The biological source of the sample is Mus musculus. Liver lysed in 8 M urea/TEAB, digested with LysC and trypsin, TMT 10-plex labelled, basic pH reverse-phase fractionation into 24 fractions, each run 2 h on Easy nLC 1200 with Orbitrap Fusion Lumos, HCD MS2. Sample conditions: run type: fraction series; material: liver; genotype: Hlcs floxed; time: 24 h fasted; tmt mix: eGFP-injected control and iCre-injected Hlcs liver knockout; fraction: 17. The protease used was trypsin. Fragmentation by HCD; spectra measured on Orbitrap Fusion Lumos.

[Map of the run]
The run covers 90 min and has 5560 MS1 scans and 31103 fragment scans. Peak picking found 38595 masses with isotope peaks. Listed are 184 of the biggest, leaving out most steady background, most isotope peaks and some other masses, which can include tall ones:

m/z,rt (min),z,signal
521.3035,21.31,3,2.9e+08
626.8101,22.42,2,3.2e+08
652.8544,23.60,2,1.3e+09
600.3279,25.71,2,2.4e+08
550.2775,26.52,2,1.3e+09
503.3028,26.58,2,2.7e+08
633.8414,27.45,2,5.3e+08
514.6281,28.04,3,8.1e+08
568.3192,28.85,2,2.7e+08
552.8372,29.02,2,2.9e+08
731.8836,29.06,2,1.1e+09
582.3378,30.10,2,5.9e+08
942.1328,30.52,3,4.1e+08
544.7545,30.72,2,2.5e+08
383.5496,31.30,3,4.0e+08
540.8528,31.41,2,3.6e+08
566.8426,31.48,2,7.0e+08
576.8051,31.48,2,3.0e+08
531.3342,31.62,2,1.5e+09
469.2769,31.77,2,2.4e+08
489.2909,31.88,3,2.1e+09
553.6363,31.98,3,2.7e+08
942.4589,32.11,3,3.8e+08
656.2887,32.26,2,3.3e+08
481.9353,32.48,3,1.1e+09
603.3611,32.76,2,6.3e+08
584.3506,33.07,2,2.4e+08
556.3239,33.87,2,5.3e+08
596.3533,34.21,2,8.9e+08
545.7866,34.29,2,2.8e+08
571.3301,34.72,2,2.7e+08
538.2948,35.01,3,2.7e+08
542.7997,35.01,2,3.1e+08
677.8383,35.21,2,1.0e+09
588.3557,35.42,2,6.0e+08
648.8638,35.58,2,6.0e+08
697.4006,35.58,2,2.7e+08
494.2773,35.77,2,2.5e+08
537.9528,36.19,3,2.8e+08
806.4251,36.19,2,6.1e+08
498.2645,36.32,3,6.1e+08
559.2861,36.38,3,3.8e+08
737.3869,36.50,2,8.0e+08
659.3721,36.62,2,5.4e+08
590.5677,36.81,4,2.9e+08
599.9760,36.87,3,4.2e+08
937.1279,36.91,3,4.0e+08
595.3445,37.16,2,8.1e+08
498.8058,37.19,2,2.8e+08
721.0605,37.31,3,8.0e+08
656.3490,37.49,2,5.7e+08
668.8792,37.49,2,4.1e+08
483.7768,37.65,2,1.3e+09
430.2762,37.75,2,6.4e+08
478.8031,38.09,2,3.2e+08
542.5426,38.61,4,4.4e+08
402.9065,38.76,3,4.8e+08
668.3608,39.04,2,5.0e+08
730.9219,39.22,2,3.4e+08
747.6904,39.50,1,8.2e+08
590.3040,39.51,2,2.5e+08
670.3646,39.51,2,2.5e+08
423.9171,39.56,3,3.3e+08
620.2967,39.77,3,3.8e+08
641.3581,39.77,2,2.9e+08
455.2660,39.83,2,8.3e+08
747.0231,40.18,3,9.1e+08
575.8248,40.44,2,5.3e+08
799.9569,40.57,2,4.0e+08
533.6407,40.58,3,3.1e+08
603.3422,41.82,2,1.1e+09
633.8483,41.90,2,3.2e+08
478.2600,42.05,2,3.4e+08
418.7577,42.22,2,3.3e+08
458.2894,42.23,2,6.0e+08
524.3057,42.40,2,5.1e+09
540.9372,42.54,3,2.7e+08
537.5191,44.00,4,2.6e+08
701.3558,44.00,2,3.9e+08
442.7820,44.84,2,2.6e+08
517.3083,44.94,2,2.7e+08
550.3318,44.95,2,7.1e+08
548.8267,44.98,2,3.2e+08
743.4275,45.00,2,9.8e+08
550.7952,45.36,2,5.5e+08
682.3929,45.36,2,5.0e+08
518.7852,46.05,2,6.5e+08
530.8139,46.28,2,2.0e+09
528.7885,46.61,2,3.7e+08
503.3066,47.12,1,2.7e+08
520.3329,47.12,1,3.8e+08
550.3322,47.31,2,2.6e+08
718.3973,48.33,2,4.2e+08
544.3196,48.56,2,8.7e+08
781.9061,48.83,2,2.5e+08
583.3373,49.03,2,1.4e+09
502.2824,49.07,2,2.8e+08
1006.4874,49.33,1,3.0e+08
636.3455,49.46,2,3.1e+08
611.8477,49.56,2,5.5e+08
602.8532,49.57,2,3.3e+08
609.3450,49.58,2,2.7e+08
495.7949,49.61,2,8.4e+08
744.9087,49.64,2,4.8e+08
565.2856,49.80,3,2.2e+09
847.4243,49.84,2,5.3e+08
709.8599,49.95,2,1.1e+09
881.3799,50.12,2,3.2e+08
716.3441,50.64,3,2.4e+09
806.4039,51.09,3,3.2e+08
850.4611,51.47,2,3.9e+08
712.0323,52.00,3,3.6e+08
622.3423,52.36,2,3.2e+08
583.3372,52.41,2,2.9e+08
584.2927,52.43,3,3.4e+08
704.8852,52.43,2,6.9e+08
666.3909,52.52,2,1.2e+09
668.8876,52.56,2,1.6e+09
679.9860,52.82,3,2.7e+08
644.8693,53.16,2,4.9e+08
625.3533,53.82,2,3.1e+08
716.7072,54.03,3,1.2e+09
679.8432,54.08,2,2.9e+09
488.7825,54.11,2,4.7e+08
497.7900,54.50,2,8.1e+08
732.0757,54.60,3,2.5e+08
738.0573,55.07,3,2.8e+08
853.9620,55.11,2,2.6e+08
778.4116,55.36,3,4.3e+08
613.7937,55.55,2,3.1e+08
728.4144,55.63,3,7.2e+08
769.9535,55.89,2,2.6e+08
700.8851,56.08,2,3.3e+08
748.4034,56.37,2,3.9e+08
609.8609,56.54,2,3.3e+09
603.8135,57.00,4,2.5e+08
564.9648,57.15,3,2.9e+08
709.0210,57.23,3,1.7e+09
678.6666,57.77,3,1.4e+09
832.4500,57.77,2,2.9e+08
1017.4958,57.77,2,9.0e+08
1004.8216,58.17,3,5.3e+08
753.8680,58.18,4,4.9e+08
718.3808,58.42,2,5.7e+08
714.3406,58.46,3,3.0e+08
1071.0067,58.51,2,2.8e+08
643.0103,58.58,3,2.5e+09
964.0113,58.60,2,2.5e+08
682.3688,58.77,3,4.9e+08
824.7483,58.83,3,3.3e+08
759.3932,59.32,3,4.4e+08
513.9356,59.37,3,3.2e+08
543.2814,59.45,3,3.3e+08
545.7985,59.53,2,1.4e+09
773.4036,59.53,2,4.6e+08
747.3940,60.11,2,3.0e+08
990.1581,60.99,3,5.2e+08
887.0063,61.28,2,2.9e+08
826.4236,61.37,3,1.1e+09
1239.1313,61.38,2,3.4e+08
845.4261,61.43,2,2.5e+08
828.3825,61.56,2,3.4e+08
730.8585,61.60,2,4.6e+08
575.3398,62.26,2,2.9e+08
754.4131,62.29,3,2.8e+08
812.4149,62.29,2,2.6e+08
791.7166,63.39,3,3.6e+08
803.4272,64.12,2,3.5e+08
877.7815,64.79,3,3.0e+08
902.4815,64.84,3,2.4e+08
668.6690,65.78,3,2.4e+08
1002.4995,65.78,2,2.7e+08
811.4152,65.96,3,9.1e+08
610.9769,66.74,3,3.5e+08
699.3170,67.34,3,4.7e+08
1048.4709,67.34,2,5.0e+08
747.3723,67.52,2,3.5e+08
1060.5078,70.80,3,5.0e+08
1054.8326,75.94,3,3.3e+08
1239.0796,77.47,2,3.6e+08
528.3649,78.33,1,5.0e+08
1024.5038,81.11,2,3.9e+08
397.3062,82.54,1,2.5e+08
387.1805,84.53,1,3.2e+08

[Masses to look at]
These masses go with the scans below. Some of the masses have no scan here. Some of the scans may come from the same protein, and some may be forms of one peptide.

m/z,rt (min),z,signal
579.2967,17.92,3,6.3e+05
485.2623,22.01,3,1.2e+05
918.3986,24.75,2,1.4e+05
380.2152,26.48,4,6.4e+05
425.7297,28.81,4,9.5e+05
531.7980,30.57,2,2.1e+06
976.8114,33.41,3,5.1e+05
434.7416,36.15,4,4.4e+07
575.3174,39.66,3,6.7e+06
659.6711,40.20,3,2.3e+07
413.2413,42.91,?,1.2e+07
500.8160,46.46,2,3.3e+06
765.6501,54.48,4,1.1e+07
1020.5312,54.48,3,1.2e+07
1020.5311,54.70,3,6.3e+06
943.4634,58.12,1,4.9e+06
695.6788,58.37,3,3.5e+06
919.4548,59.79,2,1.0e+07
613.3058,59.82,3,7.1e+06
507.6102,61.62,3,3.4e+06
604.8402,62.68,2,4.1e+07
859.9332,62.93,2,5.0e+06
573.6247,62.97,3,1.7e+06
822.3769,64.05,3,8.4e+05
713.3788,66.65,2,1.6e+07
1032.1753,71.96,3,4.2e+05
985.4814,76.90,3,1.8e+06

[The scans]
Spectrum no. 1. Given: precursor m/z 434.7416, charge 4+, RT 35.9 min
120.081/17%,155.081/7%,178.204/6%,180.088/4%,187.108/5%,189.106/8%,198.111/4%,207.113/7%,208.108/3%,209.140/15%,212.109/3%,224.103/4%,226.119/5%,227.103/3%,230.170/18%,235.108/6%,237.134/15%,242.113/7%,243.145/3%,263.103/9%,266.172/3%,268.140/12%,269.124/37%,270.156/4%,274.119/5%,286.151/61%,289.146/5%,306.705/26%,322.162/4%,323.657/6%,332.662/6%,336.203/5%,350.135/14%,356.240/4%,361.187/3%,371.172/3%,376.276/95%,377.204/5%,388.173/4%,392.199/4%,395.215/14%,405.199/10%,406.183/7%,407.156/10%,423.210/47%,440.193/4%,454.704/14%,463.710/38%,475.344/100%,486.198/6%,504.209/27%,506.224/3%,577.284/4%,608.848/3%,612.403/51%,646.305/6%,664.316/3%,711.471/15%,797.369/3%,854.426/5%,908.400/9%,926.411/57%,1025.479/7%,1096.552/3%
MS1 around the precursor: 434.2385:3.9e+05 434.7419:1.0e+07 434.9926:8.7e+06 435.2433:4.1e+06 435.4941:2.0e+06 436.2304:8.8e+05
Peptide: ERHPGSFDVVHVK[TMT6plex] (prob. 0.99)
From: Small ribosomal subunit protein eS4 (Rps4x, P62702)
Ion assignments: y1 at 376.276; y2 at 475.344; y3 at 612.403; y3(2+) at 306.705; y4 at 711.471; y4(2+) at 356.240; y9(2+) at 608.848; b2 at 286.151; b3 at 423.210; b3(2+) at 212.109; b5 at 577.284; b5(2+) at 289.146; b6 at 664.316; b6(2+) at 332.662; b8 at 926.411; b8(2+) at 463.710; b9 at 1025.479; b2-H2O at 268.140; b2-NH3 at 269.124; b3-H2O at 405.199; b3-NH3 at 406.183; b6-H2O at 646.305; b6-H2O(2+) at 323.657; b8-H2O at 908.400; b8-H2O(2+) at 454.704; a3 at 395.215; internal PG at 155.081; internal SF-CO at 207.113; internal VH-CO at 209.140; internal PGS-H2O at 224.103; internal SF at 235.108; internal VH at 237.134; internal PGS at 242.113; internal FD at 263.103; internal VVH at 336.203; internal SFD at 350.135; internal GSFD at 407.156; internal PGSFD at 504.209; imm. F at 120.081; whole tag at 230.170

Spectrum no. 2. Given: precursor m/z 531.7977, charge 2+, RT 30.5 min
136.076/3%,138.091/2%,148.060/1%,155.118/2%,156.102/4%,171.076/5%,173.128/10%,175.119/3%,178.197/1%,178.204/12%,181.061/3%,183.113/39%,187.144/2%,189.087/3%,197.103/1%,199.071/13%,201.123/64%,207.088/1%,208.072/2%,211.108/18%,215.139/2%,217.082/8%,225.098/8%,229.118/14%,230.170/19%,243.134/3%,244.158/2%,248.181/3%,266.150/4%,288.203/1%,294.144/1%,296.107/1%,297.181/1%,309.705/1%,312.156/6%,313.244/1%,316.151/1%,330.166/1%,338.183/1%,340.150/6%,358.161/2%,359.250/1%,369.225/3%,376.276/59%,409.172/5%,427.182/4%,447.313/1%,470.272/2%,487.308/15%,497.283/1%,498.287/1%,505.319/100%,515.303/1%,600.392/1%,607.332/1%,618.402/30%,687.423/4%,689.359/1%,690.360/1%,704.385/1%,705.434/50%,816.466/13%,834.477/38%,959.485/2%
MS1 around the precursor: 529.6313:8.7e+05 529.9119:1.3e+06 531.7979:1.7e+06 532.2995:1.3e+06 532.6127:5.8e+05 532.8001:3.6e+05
Peptide: EVESLEK[TMT6plex] (prob. 0.99)
From: Cell division cycle and apoptosis regulator protein 1 (Ccar1, Q8CH18)
Ion assignments: y1 at 376.276; y2 at 505.319; y3 at 618.402; y4 at 705.434; y5 at 834.477; b2 at 229.118; b3 at 358.161; y1-NH3 at 359.250; y2-H2O at 487.308; y3-H2O at 600.392; y4-H2O at 687.423; y5-H2O at 816.466; b2-H2O at 211.108; b3-H2O at 340.150; b4-H2O at 427.182; a2 at 201.123; a3 at 330.166; internal ES-CO at 189.087; internal ES-H2O at 199.071; internal LE-CO at 215.139; internal ES at 217.082; internal LE at 243.134; internal VES at 316.151; whole tag at 230.170

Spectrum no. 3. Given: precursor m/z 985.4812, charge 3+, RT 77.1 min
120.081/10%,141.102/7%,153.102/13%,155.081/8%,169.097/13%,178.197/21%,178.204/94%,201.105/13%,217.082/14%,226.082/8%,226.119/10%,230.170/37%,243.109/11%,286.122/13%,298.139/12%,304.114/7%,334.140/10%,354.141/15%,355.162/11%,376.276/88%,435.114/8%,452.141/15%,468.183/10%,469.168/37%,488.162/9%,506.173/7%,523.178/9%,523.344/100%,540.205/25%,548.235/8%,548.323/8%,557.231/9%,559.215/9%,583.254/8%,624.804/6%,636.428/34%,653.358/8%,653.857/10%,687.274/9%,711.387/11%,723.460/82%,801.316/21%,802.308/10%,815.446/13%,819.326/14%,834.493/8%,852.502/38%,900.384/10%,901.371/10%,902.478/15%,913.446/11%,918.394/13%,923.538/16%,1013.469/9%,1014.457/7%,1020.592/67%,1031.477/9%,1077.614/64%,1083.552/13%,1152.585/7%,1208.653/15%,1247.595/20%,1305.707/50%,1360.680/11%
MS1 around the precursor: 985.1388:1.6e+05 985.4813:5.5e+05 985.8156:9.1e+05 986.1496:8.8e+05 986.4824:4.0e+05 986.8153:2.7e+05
Peptide: QNQDAFDVIITDSSDPMGPAESLFK[TMT6plex] (prob. 0.99)
From: Spermidine synthase (Srm, Q64674)
Ion assignments: y1 at 376.276; y2 at 523.344; y3 at 636.428; y4 at 723.460; y5 at 852.502; y6 at 923.538; y7 at 1020.592; y8 at 1077.614; y9 at 1208.653; y10 at 1305.707; y10(2+) at 653.358; b2 at 243.109; b5 at 557.231; b7 at 819.326; b8 at 918.394; b9 at 1031.477; y5-H2O at 834.493; b2-NH3 at 226.082; b3-NH3 at 354.141; b4-H2O at 468.183; b4-NH3 at 469.168; b5-NH3 at 540.205; b6-NH3 at 687.274; b7-H2O at 801.316; b8-H2O at 900.384; b8-NH3 at 901.371; b9-H2O at 1013.469; b9-NH3 at 1014.457; internal PA-CO at 141.102; internal GP at 155.081; internal PA at 169.097; internal TD at 217.082; internal GPA at 226.119; internal PMG at 286.122; internal PAE at 298.139; internal TDS at 304.114; internal DAF at 334.140; internal GPAE at 355.162; internal PMGPAE at 583.254; imm. F at 120.081; whole tag at 230.170; y10(2+) iso1 at 653.857

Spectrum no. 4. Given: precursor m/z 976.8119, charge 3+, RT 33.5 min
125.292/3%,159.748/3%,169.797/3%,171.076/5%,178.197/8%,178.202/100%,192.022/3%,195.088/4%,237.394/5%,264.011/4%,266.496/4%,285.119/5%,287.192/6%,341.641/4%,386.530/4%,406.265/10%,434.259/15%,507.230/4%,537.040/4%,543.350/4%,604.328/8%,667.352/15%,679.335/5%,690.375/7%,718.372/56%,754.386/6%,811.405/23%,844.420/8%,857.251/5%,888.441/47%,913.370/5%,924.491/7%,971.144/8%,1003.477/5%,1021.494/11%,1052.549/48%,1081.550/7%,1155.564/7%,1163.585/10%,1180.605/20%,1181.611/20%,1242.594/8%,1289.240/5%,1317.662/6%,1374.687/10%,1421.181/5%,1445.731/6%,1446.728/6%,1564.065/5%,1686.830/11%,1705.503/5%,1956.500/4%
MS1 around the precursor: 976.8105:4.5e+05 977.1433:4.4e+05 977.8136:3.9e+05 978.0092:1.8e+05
Peptide: [TMT6plex]-GFP[Oxidation]GNP[Oxidation]GPP[Oxidation]GSP[Oxidation]GAAGHQGAIGSP[Oxidation]GPAGPR (prob. 0.60); alternatively something else (prob. 0.40)
From: Collagen alpha-1(III) chain (Col3a1, P08121), if the peptide is right
Ion assignments: y7 at 667.352; y8 at 754.386; y9 at 811.405; y10 at 924.491; y12 at 1052.549; y13 at 1180.605; y14 at 1317.662; y15 at 1374.687; y16 at 1445.731; y19 at 1686.830; b1 at 287.192; b2 at 434.259; b4 at 604.328; b5 at 718.372; b7 at 888.441; b10 at 1155.564; b11 at 1242.594; y13-NH3 at 1163.585; y15-NH3(2+) at 679.335; a2 at 406.265; a5 at 690.375; p-NH3(3+) at 971.144; internal P[Oxidation]G at 171.076; internal GH at 195.088; internal P[Oxidation]GN at 285.119; internal P[Oxidation]GAAGH at 507.230; y13 iso1 at 1181.611; y16 iso1 at 1446.728

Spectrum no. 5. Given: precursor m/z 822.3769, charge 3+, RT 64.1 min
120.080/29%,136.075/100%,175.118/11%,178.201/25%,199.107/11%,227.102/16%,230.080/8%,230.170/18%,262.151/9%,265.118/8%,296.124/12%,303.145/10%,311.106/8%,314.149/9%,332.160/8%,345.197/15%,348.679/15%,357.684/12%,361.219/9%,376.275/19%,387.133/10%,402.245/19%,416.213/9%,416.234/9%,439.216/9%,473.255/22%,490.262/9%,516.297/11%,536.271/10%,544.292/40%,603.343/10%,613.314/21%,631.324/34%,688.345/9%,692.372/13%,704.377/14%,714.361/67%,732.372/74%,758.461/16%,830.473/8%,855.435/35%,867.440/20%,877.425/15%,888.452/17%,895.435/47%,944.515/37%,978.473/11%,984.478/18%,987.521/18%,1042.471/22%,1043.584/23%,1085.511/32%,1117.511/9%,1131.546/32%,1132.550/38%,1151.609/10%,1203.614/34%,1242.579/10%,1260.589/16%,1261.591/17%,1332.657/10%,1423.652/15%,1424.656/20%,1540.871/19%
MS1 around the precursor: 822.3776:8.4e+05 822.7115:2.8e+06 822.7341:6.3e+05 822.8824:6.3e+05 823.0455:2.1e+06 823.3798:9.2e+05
Peptide: [TMT6plex]-DAGASTYM[Oxidation]YEFEYRPSFVS (prob. 0.99)
From: Carboxylesterase 1D (Ces1d, Q8VCT4)
Ion assignments: y4 at 439.216; y5 at 536.271; y6 at 692.372; y7 at 855.435; y8 at 984.478; y9 at 1131.546; y10 at 1260.589; y11 at 1423.652; b1 at 345.197; b2 at 416.234; b3 at 473.255; b4 at 544.292; b5 at 631.324; b6 at 732.372; b7 at 895.435; b8 at 1042.471; y10-H2O at 1242.579; b5-H2O at 613.314; b6-H2O at 714.361; b7-H2O at 877.425; b8-CH4SO at 978.473; a4 at 516.297; a6 at 704.377; a7 at 867.440; internal TY at 265.118; internal YM[Oxidation] at 311.106; internal PSF-H2O at 314.149; internal PSF at 332.160; imm. F at 120.080; imm. Y at 136.075; whole tag at 230.170; y9 iso1 at 1132.550; y10 iso1 at 1261.591; y11 iso1 at 1424.656

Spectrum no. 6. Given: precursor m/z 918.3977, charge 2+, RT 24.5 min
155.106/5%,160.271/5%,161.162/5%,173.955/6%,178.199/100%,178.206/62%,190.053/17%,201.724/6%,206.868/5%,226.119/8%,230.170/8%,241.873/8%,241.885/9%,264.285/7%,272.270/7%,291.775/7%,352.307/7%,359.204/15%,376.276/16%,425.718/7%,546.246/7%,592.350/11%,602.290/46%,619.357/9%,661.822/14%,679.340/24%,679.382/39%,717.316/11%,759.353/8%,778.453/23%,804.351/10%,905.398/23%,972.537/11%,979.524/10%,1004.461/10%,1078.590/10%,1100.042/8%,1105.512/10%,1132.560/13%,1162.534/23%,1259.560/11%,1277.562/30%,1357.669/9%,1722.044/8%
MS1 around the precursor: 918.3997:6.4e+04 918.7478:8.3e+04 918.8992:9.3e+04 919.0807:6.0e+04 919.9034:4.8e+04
Peptide: [Acetyl]-M[Oxidation]EC[Carbamidomethyl]PQC[Carbamidomethyl]GHVSSEK[TMT6plex] (prob. 0.99)
From: E3 ubiquitin-protein ligase RNF213 (Rnf213, E9Q555)
Ion assignments: y1 at 376.276; y3 at 592.350; y4 at 679.382; y5 at 778.453; y7 at 972.537; y8 at 1132.560; y10 at 1357.669; y10(2+) at 679.340; y11(2+) at 759.353; b1 at 190.053; whole tag at 230.170

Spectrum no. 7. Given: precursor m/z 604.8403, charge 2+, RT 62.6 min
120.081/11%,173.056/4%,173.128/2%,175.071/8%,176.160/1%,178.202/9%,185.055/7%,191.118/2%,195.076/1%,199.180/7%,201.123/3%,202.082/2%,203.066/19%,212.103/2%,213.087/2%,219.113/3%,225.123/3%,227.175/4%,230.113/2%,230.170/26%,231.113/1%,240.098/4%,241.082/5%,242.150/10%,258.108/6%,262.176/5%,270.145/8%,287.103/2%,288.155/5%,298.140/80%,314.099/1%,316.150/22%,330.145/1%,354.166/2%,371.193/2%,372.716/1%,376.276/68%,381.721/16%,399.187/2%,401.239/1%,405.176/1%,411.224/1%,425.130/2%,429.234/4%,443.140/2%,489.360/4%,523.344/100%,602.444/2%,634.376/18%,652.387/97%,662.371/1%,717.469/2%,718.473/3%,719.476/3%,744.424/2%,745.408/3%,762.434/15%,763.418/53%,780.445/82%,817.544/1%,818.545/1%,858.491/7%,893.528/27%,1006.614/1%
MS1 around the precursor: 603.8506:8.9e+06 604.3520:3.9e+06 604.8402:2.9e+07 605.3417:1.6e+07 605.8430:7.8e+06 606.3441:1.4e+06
Peptide: DSLLQEFK[TMT6plex] (prob. 0.99)
From: Protein AMBP (Ambp, Q07456)
Ion assignments: y1 at 376.276; y2 at 523.344; y3 at 652.387; y4 at 780.445; y5 at 893.528; y6 at 1006.614; b2 at 203.066; b3 at 316.150; b4 at 429.234; y3-H2O at 634.376; y4-H2O at 762.434; y4-NH3 at 763.418; y4-H2O(2+) at 381.721; b2-H2O at 185.055; b3-H2O at 298.140; b4-H2O at 411.224; a2 at 175.071; a3 at 288.155; a4 at 401.239; internal SL-CO at 173.128; internal LL-CO at 199.180; internal SL at 201.123; internal LL at 227.175; internal QE-CO at 230.113; internal QE-H2O at 240.098; internal LQ at 242.150; internal QE at 258.108; internal LQE at 371.193; internal QEF at 405.176; imm. F at 120.081; whole tag at 230.170

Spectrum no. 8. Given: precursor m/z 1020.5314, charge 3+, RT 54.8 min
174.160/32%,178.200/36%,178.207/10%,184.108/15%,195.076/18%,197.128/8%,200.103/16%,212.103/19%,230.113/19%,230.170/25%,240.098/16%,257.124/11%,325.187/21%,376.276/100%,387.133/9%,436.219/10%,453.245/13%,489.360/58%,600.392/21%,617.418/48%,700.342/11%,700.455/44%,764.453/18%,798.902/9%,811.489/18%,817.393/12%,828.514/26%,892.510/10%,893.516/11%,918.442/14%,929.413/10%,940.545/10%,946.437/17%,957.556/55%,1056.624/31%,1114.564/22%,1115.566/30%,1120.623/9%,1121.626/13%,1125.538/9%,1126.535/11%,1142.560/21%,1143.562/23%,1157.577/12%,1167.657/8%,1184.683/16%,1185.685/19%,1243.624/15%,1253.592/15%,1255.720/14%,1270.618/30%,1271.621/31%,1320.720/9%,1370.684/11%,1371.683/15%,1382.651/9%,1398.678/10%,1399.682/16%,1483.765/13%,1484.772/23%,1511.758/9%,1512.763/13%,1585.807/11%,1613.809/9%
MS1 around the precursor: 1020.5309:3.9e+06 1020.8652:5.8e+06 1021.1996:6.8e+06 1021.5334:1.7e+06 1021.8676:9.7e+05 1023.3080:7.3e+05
Peptide: NPSTNFREPVQQLTQAQVEQM[Oxidation]QLK[TMT6plex] (prob. 0.99)
From: Spermidine synthase (Srm, Q64674)
Ion assignments: y1 at 376.276; y2 at 489.360; y3 at 617.418; y4 at 764.453; y5 at 892.510; y7 at 1120.623; b2 at 212.103; b7 at 817.393; b8 at 946.437; b10 at 1142.560; b11 at 1270.618; b12 at 1398.678; b13 at 1511.758; y3-NH3 at 600.392; y4-CH4SO at 700.455; y5-CH4SO at 828.514; y6-CH4SO at 957.556; y7-CH4SO at 1056.624; y8-CH4SO at 1184.683; y9-CH4SO at 1255.720; b2-NH3 at 195.076; b8-NH3 at 929.413; b10-NH3 at 1125.538; b11-NH3 at 1253.592; a2 at 184.108; a8 at 918.442; a10 at 1114.564; a12 at 1370.684; a13 at 1483.765; internal PVQ at 325.187; internal PVQQ at 453.245; whole tag at 230.170; y5 iso1 at 893.516; a10 iso1 at 1115.566; b10-NH3 iso1 at 1126.535; b10 iso1 at 1143.562; y8-CH4SO iso1 at 1185.685; b11 iso1 at 1271.621; a12 iso1 at 1371.683; b12 iso1 at 1399.682; b13 iso1 at 1512.763

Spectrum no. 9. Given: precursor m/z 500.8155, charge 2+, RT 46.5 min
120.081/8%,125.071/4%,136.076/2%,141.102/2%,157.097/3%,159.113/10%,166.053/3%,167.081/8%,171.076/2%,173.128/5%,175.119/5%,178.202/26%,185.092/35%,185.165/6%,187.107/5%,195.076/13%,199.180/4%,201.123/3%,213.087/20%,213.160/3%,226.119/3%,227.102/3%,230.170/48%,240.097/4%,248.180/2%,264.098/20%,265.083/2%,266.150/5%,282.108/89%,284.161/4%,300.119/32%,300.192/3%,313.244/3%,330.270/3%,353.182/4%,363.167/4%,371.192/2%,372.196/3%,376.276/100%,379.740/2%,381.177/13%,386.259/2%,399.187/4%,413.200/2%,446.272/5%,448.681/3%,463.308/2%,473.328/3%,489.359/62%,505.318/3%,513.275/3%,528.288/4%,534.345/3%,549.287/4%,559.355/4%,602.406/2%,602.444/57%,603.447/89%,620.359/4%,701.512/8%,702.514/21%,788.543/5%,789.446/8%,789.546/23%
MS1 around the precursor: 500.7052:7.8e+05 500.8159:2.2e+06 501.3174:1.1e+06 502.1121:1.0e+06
Peptide: DPSVLIK[TMT6plex] (prob. 0.98)
From: Cell division cycle and apoptosis regulator protein 1 (Ccar1, Q8CH18)
Ion assignments: y1 at 376.276; y2 at 489.359; y3 at 602.444; y4 at 701.512; y5 at 788.543; b2 at 213.087; b3 at 300.119; b4 at 399.187; y5-NH3(2+) at 386.259; b2-H2O at 195.076; b3-H2O at 282.108; b4-H2O at 381.177; a2 at 185.092; a4 at 371.192; internal SV-CO at 159.113; internal VL-CO at 185.165; internal SV at 187.107; internal VL at 213.160; internal PSV-H2O at 266.150; internal PSV at 284.161; internal SVL at 300.192; whole tag at 230.170

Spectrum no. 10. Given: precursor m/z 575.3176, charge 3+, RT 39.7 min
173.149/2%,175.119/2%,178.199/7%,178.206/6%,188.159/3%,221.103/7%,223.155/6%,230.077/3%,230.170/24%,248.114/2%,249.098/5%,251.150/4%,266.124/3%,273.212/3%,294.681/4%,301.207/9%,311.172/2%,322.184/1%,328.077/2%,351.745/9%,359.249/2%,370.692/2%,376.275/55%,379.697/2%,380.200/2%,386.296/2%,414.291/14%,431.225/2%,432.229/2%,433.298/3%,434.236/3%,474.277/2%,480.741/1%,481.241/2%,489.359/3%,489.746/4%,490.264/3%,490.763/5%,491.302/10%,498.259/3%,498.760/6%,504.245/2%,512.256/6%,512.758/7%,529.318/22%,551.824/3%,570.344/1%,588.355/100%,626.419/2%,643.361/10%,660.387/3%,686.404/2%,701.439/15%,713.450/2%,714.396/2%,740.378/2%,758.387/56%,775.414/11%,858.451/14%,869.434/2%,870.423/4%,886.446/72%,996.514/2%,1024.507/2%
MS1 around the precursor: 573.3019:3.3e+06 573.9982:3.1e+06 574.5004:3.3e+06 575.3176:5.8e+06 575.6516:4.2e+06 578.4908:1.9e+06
Peptide: [TMT6plex]-ALDNDQHLPDK[TMT6plex] (prob. 0.99)
From: E3 ubiquitin-protein ligase RNF213 (Rnf213, E9Q555)
Ion assignments: y1 at 376.275; y2 at 491.302; y3 at 588.355; y3(2+) at 294.681; y4 at 701.439; b1 at 301.207; b2 at 414.291; b3 at 529.318; b4 at 643.361; b5 at 758.387; b6 at 886.446; b7(2+) at 512.256; y1-NH3 at 359.249; y2-NH3 at 474.277; y3-H2O at 570.344; b5-H2O at 740.378; a1 at 273.212; a2 at 386.296; a6 at 858.451; internal HL-CO at 223.155; internal DN at 230.077; internal HL at 251.150; internal QH at 266.124; whole tag at 230.170; b7(2+) iso1 at 512.758

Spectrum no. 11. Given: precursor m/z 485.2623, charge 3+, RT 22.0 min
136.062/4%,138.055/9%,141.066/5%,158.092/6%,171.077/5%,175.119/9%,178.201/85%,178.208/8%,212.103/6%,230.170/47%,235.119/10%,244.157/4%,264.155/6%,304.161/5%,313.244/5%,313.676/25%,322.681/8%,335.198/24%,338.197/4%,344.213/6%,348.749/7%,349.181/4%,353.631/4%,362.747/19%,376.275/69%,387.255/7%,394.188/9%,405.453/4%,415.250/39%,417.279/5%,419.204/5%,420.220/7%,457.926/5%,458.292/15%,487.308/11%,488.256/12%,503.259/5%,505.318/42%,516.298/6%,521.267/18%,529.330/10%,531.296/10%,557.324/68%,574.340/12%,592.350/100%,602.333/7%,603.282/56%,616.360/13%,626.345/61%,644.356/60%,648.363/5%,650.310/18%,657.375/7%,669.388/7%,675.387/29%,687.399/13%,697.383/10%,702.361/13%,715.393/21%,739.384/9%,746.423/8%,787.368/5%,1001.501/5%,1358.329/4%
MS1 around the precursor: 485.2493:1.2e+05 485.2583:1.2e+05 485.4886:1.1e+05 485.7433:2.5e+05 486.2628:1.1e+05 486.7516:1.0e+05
Peptide: [TMT6plex]-GGAAASAM[Oxidation]SEK[TMT6plex] (prob. 0.99)
From: VPS35 endosomal protein-sorting factor-like (Vps35l, Q8BWQ6)
Ion assignments: y1 at 376.275; y2 at 505.318; y3 at 592.350; y4 at 739.384; b2 at 344.213; b3 at 415.250; b5 at 557.324; b6 at 644.356; b7 at 715.393; y2-H2O at 487.308; y2-H2O(2+) at 244.157; y3-H2O at 574.340; y4-CH4SO at 675.387; y5-CH4SO at 746.423; b6-H2O at 626.345; b7-H2O at 697.383; a3 at 387.255; a5 at 529.330; a6 at 616.360; a7 at 687.399; whole tag at 230.170
Apparently also in the isolation window: [TMT6plex]-EEDPHTTLHETASSR (4+, m/z 485.49): y1 at 175.119; y3 at 349.181; y4 at 420.220; b2 at 488.256; y5 at 521.267; b3 at 603.282; y6 at 650.310; y7 at 787.368; y9 at 1001.501

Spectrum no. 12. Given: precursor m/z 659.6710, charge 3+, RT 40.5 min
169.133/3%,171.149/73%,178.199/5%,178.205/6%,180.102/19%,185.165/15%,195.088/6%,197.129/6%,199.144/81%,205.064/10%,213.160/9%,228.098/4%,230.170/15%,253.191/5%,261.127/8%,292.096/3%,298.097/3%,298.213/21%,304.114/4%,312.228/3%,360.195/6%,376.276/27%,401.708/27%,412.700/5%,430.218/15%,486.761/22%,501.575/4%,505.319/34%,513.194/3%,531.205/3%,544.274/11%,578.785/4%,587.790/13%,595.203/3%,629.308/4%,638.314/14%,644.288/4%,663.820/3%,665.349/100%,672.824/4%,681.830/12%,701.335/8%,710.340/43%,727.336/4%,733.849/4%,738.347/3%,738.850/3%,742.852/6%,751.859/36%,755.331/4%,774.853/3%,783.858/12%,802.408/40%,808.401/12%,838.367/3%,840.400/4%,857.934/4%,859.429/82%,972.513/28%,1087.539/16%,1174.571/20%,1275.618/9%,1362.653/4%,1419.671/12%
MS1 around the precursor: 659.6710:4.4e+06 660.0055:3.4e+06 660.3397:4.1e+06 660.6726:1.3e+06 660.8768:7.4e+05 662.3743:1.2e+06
Peptide: VVVLM[Oxidation]GSTSDLGHC[Carbamidomethyl]EK[TMT6plex] (prob. 0.99)
From: Bifunctional phosphoribosylaminoimidazole carboxylase/phosphoribosylaminoimidazole succinocarboxamide synthetase (Paics, Q9DCL9)
Ion assignments: y1 at 376.276; y2 at 505.319; y3 at 665.349; y4 at 802.408; y4(2+) at 401.708; y5 at 859.429; y5(2+) at 430.218; y6 at 972.513; y6(2+) at 486.761; y7 at 1087.539; y7(2+) at 544.274; y8 at 1174.571; y8(2+) at 587.790; y9 at 1275.618; y9(2+) at 638.314; y10 at 1362.653; y10(2+) at 681.830; y11 at 1419.671; y11(2+) at 710.340; y12(2+) at 783.858; y13(2+) at 840.400; b2 at 199.144; b3 at 298.213; y8-H2O(2+) at 578.785; y9-H2O(2+) at 629.308; y10-H2O(2+) at 672.824; y11-H2O(2+) at 701.335; y12-CH4SO(2+) at 751.859; y12-H2O(2+) at 774.853; y13-CH4SO(2+) at 808.401; a2 at 171.149; internal VL-CO at 185.165; internal GH at 195.088; internal M[Oxidation]G at 205.064; internal VL at 213.160; internal LM[Oxidation] at 261.127; internal M[Oxidation]GS at 292.096; internal HC[Carbamidomethyl] at 298.097; internal TSD at 304.114; internal VVL at 312.228; internal VLM[Oxidation] at 360.195; whole tag at 230.170

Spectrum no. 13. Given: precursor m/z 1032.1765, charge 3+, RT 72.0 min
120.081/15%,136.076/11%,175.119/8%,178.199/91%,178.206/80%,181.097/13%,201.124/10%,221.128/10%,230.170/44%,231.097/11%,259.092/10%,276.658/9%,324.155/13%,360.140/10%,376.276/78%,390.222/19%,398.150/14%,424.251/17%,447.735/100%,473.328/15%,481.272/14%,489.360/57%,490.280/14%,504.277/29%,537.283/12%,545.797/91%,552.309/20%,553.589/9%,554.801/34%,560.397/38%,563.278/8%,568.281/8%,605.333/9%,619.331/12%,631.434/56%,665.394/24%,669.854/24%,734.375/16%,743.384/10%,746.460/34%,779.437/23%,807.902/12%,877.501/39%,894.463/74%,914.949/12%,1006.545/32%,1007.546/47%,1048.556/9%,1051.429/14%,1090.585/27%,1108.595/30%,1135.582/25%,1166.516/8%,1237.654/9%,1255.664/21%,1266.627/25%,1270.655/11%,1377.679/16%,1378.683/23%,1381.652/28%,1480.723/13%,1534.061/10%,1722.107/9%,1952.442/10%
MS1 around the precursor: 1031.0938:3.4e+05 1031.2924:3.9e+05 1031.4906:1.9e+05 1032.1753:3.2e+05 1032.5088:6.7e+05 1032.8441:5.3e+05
Peptide: [TMT6plex]-GHGALNDLTFTEEVDMEEMDAALK[TMT6plex] (prob. 0.99)
From: Inter-alpha-trypsin inhibitor heavy chain H3 (Itih3, Q61704)
Ion assignments: y1 at 376.276; y2 at 489.360; y3 at 560.397; y4 at 631.434; y5 at 746.460; y6 at 877.501; y7 at 1006.545; y8 at 1135.582; y9 at 1266.627; y10 at 1381.652; y11 at 1480.723; b2 at 424.251; b3 at 481.272; b4 at 552.309; b4(2+) at 276.658; b5 at 665.394; b6 at 779.437; b6(2+) at 390.222; b7 at 894.463; b7(2+) at 447.735; b8 at 1007.546; b8(2+) at 504.277; b9 at 1108.595; b9(2+) at 554.801; b10 at 1255.664; b12(2+) at 743.384; b13(2+) at 807.902; b15(2+) at 914.949; b9-H2O at 1090.585; b9-H2O(2+) at 545.797; b10-H2O at 1237.654; b10-H2O(2+) at 619.331; b11-H2O(2+) at 669.854; b12-H2O(2+) at 734.375; b19-NH3(2+) at 1166.516; internal TE at 231.097; internal EE at 259.092; internal TEE at 360.140; imm. F at 120.081; whole tag at 230.170

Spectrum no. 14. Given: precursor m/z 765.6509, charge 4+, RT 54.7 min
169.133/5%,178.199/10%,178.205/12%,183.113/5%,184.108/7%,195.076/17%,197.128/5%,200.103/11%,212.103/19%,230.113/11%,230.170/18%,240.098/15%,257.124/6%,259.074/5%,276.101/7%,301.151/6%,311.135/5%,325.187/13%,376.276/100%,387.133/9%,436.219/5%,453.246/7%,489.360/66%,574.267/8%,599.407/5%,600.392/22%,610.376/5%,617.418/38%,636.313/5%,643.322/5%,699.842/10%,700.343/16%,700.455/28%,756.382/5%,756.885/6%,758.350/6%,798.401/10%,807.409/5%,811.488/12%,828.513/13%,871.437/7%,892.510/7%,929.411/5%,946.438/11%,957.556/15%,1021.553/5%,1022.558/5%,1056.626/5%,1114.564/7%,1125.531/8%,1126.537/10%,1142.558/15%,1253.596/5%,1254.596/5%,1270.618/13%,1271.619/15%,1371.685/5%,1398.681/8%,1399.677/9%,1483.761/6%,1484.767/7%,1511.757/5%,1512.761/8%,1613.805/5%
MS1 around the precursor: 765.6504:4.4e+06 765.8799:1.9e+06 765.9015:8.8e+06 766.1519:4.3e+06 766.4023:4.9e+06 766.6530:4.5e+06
Same neutral mass as scan 8, at another charge and at about the same time. Recurring here: scan 8's b10, b11, b12, b13, y1, y2, y3 and y5.
Peptide: NPSTNFREPVQQLTQAQVEQM[Oxidation]QLK[TMT6plex] (prob. 0.90)
From: Spermidine synthase (Srm, Q64674)
Ion assignments: y1 at 376.276; y2 at 489.360; y3 at 617.418; y5 at 892.510; y6 at 1021.553; b2 at 212.103; b8 at 946.438; b10 at 1142.558; b11 at 1270.618; b12 at 1398.681; b12(2+) at 699.842; b13 at 1511.757; b13(2+) at 756.382; y3-H2O at 599.407; y3-NH3 at 600.392; y4-CH4SO at 700.455; y5-CH4SO at 828.513; y6-CH4SO at 957.556; y7-CH4SO at 1056.626; b2-NH3 at 195.076; b8-NH3 at 929.411; b10-NH3 at 1125.531; b11-NH3 at 1253.596; b14-NH3(2+) at 798.401; a2 at 184.108; a10 at 1114.564; a13 at 1483.761; internal PV-CO at 169.133; internal PV at 197.128; internal QA at 200.103; internal TQ at 230.113; internal QQ at 257.124; internal QM[Oxidation] at 276.101; internal TQA at 301.151; internal PVQ at 325.187; internal PVQQ at 453.246; whole tag at 230.170; b12(2+) iso1 at 700.343; b13(2+) iso1 at 756.885; y6 iso1 at 1022.558; b10-NH3 iso1 at 1126.537; b11-NH3 iso1 at 1254.596; b11 iso1 at 1271.619; b12 iso1 at 1399.677; a13 iso1 at 1484.767; b13 iso1 at 1512.761

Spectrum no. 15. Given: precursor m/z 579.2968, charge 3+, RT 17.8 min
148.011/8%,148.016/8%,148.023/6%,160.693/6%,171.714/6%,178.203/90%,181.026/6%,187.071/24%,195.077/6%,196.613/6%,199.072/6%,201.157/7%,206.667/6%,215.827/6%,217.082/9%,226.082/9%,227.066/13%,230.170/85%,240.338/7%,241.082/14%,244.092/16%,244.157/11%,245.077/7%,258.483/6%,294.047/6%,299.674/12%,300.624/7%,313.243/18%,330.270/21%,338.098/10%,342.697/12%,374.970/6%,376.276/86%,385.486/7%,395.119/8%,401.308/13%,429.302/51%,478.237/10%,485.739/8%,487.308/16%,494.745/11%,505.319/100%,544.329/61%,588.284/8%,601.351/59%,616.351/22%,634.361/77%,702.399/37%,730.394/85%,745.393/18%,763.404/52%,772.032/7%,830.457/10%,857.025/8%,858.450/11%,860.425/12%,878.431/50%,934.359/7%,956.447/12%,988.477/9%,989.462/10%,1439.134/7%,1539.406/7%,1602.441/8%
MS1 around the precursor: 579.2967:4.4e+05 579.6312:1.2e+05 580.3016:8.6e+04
Peptide: K[TMT6plex]ADGEQDEEEK[TMT6plex] (prob. 0.98)
From: Cell division cycle and apoptosis regulator protein 1 (Ccar1, Q8CH18)
Ion assignments: y1 at 376.276; y2 at 505.319; y3 at 634.361; y4 at 763.404; y5 at 878.431; b2 at 429.302; b3 at 544.329; b4 at 601.351; b5 at 730.394; b6 at 858.450; y2-H2O at 487.308; y2-H2O(2+) at 244.157; y3-H2O at 616.351; y4-H2O at 745.393; y5-H2O at 860.425; y6-H2O at 988.477; y6-NH3 at 989.462; y6-H2O(2+) at 494.745; b7-NH3 at 956.447; b7-H2O(2+) at 478.237; a1 at 330.270; a2 at 401.308; a5 at 702.399; a6 at 830.457; internal AD at 187.071; internal DE-CO at 217.082; internal DE-H2O at 227.066; internal QD at 244.092; internal DE at 245.077; whole tag at 230.170

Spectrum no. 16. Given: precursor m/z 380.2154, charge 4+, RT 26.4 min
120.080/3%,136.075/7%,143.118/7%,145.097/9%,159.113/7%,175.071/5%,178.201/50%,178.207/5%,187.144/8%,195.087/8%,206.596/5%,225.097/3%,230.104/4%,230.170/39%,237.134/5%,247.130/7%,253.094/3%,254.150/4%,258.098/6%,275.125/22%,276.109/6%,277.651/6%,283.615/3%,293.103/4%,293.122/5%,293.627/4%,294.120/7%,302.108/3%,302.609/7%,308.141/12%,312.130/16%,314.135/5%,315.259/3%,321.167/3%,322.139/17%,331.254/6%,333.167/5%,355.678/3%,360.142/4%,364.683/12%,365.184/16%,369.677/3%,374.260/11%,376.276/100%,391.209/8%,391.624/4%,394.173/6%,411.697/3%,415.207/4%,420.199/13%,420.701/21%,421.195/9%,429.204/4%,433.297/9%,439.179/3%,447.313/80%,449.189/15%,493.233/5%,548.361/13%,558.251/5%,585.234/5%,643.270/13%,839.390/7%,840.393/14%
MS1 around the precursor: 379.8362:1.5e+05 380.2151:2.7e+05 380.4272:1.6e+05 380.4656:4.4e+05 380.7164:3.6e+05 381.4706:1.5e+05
Peptide: SSHHHGLTITAK[TMT6plex] (prob. 0.99)
From: Protein AMBP (Ambp, Q07456)
Ion assignments: y1 at 376.276; y2 at 447.313; y3 at 548.361; b2 at 175.071; b3 at 312.130; b4 at 449.189; b4(2+) at 225.097; b5(2+) at 293.627; b6 at 643.270; b6(2+) at 322.139; b8(2+) at 429.204; b3-H2O at 294.120; b7-H2O(2+) at 369.677; b8-H2O at 839.390; b8-H2O(2+) at 420.199; a4 at 421.195; internal HG at 195.087; internal HH-CO at 247.130; internal HH at 275.125; whole tag at 230.170

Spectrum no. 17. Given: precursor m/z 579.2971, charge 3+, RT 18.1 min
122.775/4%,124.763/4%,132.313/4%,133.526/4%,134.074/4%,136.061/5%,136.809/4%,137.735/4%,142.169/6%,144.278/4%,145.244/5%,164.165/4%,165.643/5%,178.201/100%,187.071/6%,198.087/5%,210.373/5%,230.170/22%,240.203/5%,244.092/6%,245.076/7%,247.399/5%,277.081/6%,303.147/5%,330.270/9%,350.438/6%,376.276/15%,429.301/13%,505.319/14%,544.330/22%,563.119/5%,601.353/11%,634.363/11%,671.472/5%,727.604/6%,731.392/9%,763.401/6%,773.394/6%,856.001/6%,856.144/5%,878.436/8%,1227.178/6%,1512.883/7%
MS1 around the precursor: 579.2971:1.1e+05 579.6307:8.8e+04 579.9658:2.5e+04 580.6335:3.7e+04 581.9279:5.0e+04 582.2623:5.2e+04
Same precursor as scan 15 and at about the same time. The peaks in common include scan 15's b2, b3, b4, y1, y2, y3, y4 and y5.
Peptide: K[TMT6plex]ADGEQDEEEK[TMT6plex] (prob. 0.95)
From: Cell division cycle and apoptosis regulator protein 1 (Ccar1, Q8CH18)
Ion assignments: y1 at 376.276; y2 at 505.319; y3 at 634.363; y4 at 763.401; y5 at 878.436; b2 at 429.301; b3 at 544.330; b4 at 601.353; a1 at 330.270; internal ADG at 244.092; whole tag at 230.170

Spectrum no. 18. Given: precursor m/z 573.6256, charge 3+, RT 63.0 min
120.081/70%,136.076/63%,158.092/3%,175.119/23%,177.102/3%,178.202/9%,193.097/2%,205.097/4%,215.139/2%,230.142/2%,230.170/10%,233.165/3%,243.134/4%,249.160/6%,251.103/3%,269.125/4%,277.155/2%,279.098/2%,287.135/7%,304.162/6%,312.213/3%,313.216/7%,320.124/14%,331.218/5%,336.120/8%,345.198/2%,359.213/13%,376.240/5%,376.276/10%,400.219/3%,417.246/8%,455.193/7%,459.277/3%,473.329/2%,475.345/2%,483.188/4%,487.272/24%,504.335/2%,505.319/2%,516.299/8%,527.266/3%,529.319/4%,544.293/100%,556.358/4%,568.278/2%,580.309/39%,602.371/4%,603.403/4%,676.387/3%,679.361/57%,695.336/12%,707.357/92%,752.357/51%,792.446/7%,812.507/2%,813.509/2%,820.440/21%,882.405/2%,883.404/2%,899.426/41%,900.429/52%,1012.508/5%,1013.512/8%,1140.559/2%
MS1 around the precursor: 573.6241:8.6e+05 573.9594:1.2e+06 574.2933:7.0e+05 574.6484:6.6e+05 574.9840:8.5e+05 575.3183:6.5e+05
Peptide: [TMT6plex]-EQGYIFGDYIER (prob. 0.99)
From: Inter-alpha-trypsin inhibitor heavy chain H3 (Itih3, Q61704)
Ion assignments: y1 at 175.119; y2 at 304.162; y3 at 417.246; y4 at 580.309; y5 at 695.336; y6 at 752.357; y7 at 899.426; y8 at 1012.508; b1 at 359.213; b2 at 487.272; b3 at 544.293; b4 at 707.357; b5 at 820.440; y1-NH3 at 158.092; y2-NH3 at 287.135; y3-NH3 at 400.219; y7-NH3 at 882.405; b3-NH3 at 527.266; a1 at 331.218; a2 at 459.277; a3 at 516.299; a4 at 679.361; a5 at 792.446; internal FG-CO at 177.102; internal FG at 205.097; internal IE-CO at 215.139; internal IE at 243.134; internal YI-CO at 249.160; internal DY-CO at 251.103; internal YI at 277.155; internal DY at 279.098; internal FGD at 320.124; internal GDY at 336.120; internal FGDY at 483.188; imm. F at 120.081; imm. Y at 136.076; whole tag at 230.170; y7-NH3 iso1 at 883.404

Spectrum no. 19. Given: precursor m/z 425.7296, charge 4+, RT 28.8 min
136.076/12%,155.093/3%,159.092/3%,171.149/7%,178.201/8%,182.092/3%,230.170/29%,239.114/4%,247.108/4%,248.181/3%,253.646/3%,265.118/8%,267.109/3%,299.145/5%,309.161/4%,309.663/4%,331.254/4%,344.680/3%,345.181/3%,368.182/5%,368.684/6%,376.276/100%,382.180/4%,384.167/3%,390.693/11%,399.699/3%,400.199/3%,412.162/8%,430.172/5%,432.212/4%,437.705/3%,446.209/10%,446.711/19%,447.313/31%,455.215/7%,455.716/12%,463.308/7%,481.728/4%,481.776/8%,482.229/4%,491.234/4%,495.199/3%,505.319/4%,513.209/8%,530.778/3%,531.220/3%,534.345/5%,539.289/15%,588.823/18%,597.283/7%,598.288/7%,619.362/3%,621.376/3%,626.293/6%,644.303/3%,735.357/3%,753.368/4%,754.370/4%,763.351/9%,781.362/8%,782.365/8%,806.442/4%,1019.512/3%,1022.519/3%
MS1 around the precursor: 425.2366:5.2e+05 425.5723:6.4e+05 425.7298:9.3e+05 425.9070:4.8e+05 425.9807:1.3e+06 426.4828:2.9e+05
Peptide: EYHTLHQAVSSAK[TMT6plex] (prob. 0.99)
From: E3 ubiquitin-protein ligase RNF213 (Rnf213, E9Q555)
Ion assignments: y1 at 376.276; y2 at 447.313; y3 at 534.345; y4 at 621.376; b3 at 430.172; b4 at 531.220; b5 at 644.303; b6 at 781.362; b7(2+) at 455.215; b3-H2O at 412.162; b4-H2O at 513.209; b5-H2O at 626.293; b6-H2O at 763.351; b6-H2O(2+) at 382.180; b7-H2O(2+) at 446.209; b8-H2O(2+) at 481.728; a2 at 265.118; a6 at 753.368; internal HT at 239.114; imm. Y at 136.076; whole tag at 230.170; b8-H2O(2+) iso1 at 482.229

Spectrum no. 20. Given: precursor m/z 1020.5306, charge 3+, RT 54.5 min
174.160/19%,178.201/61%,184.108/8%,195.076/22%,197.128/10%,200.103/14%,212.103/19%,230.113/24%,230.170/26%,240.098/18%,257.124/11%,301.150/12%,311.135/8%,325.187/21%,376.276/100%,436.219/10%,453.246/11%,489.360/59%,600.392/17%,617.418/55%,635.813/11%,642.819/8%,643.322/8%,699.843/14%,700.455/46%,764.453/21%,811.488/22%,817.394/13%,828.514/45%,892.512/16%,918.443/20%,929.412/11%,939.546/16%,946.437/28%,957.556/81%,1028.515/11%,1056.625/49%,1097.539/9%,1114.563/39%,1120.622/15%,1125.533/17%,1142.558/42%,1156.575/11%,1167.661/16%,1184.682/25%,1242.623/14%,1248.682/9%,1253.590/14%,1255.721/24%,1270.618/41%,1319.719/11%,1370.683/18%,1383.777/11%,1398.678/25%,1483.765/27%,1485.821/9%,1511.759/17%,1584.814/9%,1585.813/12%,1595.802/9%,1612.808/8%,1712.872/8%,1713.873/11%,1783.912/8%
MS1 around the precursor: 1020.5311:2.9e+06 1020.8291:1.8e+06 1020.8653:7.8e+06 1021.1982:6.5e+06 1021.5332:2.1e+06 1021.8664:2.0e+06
The same precursor as scan 8 and at about the same time. The peaks in common include scan 8's b12, b13, y1, y2, y3, y4, y5 and y7.
Peptide: NPSTNFREPVQQLTQAQVEQM[Oxidation]QLK[TMT6plex] (prob. 0.99)
From: Spermidine synthase (Srm, Q64674)
Ion assignments: y1 at 376.276; y2 at 489.360; y3 at 617.418; y4 at 764.453; y5 at 892.512; y7 at 1120.622; y8 at 1248.682; y9 at 1319.719; b2 at 212.103; b7 at 817.394; b8 at 946.437; b10 at 1142.558; b11 at 1270.618; b11(2+) at 635.813; b12 at 1398.678; b12(2+) at 699.843; b13 at 1511.759; b14 at 1612.808; y3-NH3 at 600.392; y4-CH4SO at 700.455; y5-CH4SO at 828.514; y6-CH4SO at 957.556; y7-CH4SO at 1056.625; y8-CH4SO at 1184.682; y9-CH4SO at 1255.721; y10-CH4SO at 1383.777; b2-NH3 at 195.076; b8-NH3 at 929.412; b10-NH3 at 1125.533; b11-NH3 at 1253.590; a2 at 184.108; a8 at 918.443; a10 at 1114.563; a11 at 1242.623; a12 at 1370.683; a13 at 1483.765; a14 at 1584.814; internal PV at 197.128; internal QA at 200.103; internal TQ at 230.113; internal QQ at 257.124; internal TQA at 301.150; internal PVQ at 325.187; internal PVQQ at 453.246; whole tag at 230.170; a14 iso1 at 1585.813

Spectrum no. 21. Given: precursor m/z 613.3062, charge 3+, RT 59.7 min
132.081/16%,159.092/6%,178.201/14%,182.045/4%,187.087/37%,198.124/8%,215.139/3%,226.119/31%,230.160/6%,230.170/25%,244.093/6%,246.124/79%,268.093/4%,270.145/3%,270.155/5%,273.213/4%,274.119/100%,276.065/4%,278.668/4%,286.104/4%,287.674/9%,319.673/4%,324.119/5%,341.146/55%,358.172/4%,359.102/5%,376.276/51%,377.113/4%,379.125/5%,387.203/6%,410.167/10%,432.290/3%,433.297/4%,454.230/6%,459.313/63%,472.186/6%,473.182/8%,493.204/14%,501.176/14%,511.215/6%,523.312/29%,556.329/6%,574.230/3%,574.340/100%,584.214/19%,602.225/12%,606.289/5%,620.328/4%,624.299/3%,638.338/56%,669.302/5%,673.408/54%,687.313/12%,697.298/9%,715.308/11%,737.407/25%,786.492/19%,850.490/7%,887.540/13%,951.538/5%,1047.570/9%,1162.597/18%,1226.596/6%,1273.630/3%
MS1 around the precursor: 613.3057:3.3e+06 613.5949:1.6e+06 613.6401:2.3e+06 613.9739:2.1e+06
Peptide: SWLPQDC[Carbamidomethyl]TLVDM[Oxidation]K[TMT6plex] (prob. 0.99)
From: Bifunctional phosphoribosylaminoimidazole carboxylase/phosphoribosylaminoimidazole succinocarboxamide synthetase (Paics, Q9DCL9)
Ion assignments: y1 at 376.276; y2 at 523.312; y3 at 638.338; y3(2+) at 319.673; y4 at 737.407; y5 at 850.490; y6 at 951.538; y8 at 1226.596; b2 at 274.119; b3 at 387.203; y2-CH4SO at 459.313; y3-CH4SO at 574.340; y3-H2O at 620.328; y3-CH4SO(2+) at 287.674; y4-CH4SO at 673.408; y5-CH4SO at 786.492; y6-CH4SO at 887.540; y7-CH4SO at 1047.570; y8-CH4SO at 1162.597; a2 at 246.124; internal PQD at 341.146; internal DC[Carbamidomethyl]T-H2O at 359.102; internal DC[Carbamidomethyl]T at 377.113; internal LPQD at 454.230; internal PQDC[Carbamidomethyl] at 501.176; internal PQDC[Carbamidomethyl]T at 602.225; internal PQDC[Carbamidomethyl]TL at 715.308; imm. W at 159.092; whole tag at 230.170

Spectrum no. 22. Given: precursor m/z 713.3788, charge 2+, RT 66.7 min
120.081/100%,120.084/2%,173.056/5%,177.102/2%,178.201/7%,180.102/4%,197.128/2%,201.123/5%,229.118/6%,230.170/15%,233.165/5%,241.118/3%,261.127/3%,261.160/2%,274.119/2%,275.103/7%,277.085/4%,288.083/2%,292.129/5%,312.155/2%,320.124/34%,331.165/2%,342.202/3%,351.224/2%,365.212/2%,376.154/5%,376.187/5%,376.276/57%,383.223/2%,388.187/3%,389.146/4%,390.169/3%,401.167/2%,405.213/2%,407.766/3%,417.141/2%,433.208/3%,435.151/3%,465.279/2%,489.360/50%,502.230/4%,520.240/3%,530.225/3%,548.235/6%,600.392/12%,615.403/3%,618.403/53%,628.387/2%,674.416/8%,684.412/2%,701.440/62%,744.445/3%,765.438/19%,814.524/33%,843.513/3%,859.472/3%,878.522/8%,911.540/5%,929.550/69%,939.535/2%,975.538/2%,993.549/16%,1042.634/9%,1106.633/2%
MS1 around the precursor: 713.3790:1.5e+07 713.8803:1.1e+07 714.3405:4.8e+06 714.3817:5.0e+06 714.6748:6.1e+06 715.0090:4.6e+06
Peptide: [Acetyl]-M[Oxidation]ASSILM[Oxidation]EIK[TMT6plex] (prob. 0.45); alternatively [Acetyl]-M[Oxidation]ASSILEM[Oxidation]IK[TMT6plex] (prob. 0.30); alternatively something else (prob. 0.25)
Ion assignments (top candidate): y1 at 376.276; y2 at 489.360; y3 at 618.403; y4 at 765.438; y5 at 878.522; b4 at 435.151; b5 at 548.235; y3-H2O at 600.392; y4-CH4SO at 701.440; y5-CH4SO at 814.524; b4-H2O at 417.141; b5-H2O at 530.225; a3 at 320.124; a5 at 520.240; internal LM[Oxidation]E at 390.169; whole tag at 230.170

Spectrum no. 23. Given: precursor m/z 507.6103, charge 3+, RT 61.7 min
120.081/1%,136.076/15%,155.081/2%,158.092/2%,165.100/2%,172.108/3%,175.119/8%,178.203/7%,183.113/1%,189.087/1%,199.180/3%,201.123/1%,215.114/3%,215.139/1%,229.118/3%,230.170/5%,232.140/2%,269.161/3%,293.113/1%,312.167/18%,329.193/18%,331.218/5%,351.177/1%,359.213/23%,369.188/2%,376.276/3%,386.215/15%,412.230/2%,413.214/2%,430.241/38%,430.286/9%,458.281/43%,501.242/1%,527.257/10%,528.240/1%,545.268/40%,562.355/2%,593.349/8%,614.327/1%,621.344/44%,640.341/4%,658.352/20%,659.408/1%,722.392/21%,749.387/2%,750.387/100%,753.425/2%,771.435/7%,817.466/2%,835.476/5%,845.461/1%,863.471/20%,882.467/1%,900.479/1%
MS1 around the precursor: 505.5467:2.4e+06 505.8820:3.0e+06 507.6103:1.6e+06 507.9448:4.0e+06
Peptide: [TMT6plex]-EVYELLDTPGR (prob. 0.99)
From: Bifunctional phosphoribosylaminoimidazole carboxylase/phosphoribosylaminoimidazole succinocarboxamide synthetase (Paics, Q9DCL9)
Ion assignments: y1 at 175.119; y2 at 232.140; y3 at 329.193; y3(2+) at 165.100; y4 at 430.241; y5 at 545.268; y6 at 658.352; y7 at 771.435; y8 at 900.479; b1 at 359.213; b2 at 458.281; b3 at 621.344; b4 at 750.387; b5 at 863.471; y1-NH3 at 158.092; y2-NH3 at 215.114; y3-NH3 at 312.167; y4-H2O at 412.230; y4-NH3 at 413.214; y5-H2O at 527.257; y5-NH3 at 528.240; y6-H2O at 640.341; y7-H2O at 753.425; y8-H2O at 882.467; b5-H2O at 845.461; a1 at 331.218; a2 at 430.286; a3 at 593.349; a4 at 722.392; a5 at 835.476; internal PG at 155.081; internal LD-CO at 201.123; internal LD at 229.118; internal YE at 293.113; imm. Y at 136.076; whole tag at 230.170

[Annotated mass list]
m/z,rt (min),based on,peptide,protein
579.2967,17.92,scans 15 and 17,K[TMT6plex]ADGEQDEEEK[TMT6plex],Ccar1
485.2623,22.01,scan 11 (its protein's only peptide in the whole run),[TMT6plex]-GGAAASAM[Oxidation]SEK[TMT6plex],Vps35l (rests on one peptide)
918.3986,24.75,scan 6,[Acetyl]-M[Oxidation]EC[Carbamidomethyl]PQC[Carbamidomethyl]GHVSSEK[TMT6plex],Rnf213
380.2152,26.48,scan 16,SSHHHGLTITAK[TMT6plex],Ambp
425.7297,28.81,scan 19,EYHTLHQAVSSAK[TMT6plex],Rnf213
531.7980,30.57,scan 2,EVESLEK[TMT6plex],Ccar1
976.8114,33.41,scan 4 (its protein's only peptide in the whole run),[TMT6plex]-GFP[Oxidation]GNP[Oxidation]GPP[Oxidation]GSP[Oxidation]GAAGHQGAIGSP[Oxidation]GPAGPR (uncertain),"Col3a1, if the peptide is right (rests on one peptide)"
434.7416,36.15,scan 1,ERHPGSFDVVHVK[TMT6plex],Rps4x
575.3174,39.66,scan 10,[TMT6plex]-ALDNDQHLPDK[TMT6plex],Rnf213
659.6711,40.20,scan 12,VVVLM[Oxidation]GSTSDLGHC[Carbamidomethyl]EK[TMT6plex],Paics
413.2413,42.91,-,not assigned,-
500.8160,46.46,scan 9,DPSVLIK[TMT6plex],Ccar1
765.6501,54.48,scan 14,NPSTNFREPVQQLTQAQVEQM[Oxidation]QLK[TMT6plex],Srm
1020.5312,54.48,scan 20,NPSTNFREPVQQLTQAQVEQM[Oxidation]QLK[TMT6plex],Srm
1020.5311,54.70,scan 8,NPSTNFREPVQQLTQAQVEQM[Oxidation]QLK[TMT6plex],Srm
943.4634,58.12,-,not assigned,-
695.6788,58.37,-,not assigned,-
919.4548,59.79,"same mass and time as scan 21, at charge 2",SWLPQDC[Carbamidomethyl]TLVDM[Oxidation]K[TMT6plex],Paics
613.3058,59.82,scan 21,SWLPQDC[Carbamidomethyl]TLVDM[Oxidation]K[TMT6plex],Paics
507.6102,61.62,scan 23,[TMT6plex]-EVYELLDTPGR,Paics
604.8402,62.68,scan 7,DSLLQEFK[TMT6plex],Ambp
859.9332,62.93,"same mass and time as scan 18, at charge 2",[TMT6plex]-EQGYIFGDYIER,Itih3
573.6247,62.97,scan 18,[TMT6plex]-EQGYIFGDYIER,Itih3
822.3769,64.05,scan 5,[TMT6plex]-DAGASTYM[Oxidation]YEFEYRPSFVS,Ces1d
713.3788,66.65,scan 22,[Acetyl]-M[Oxidation]ASSILM[Oxidation]EIK[TMT6plex] (only a guess),-
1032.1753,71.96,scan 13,[TMT6plex]-GHGALNDLTFTEEVDMEEMDAALK[TMT6plex],Itih3
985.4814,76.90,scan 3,QNQDAFDVIITDSSDPMGPAESLFK[TMT6plex],Srm

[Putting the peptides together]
- Scans 2, 9, 15 and 17: 3 peptides of Cell division cycle and apoptosis regulator protein 1 (Ccar1, Q8CH18). These scans cover residues 422-428, 513-519 and 604-614 of its 1146 residues.
- Scans 3, 8, 14 and 20: 2 peptides of Spermidine synthase (Srm, Q64674). These scans cover residues 162-186 and 254-277 of its 302 residues.
- Scans 6, 10 and 19: 3 peptides of E3 ubiquitin-protein ligase RNF213 (Rnf213, E9Q555). These scans cover residues 1-13, 1308-1320 and 1461-1471 of its 5148 residues.
- Scans 7 and 16: 2 peptides of Protein AMBP (Ambp, Q07456). These scans cover residues 137-148 and 158-165 of its 349 residues.
- Scans 12, 21 and 23: 3 peptides of Bifunctional phosphoribosylaminoimidazole carboxylase/phosphoribosylaminoimidazole succinocarboxamide synthetase (Paics, Q9DCL9). These scans cover residues 20-30, 179-191 and 268-283 of its 425 residues.
- Scans 13 and 18: 2 peptides of Inter-alpha-trypsin inhibitor heavy chain H3 (Itih3, Q61704). These scans cover residues 521-556 of its 889 residues.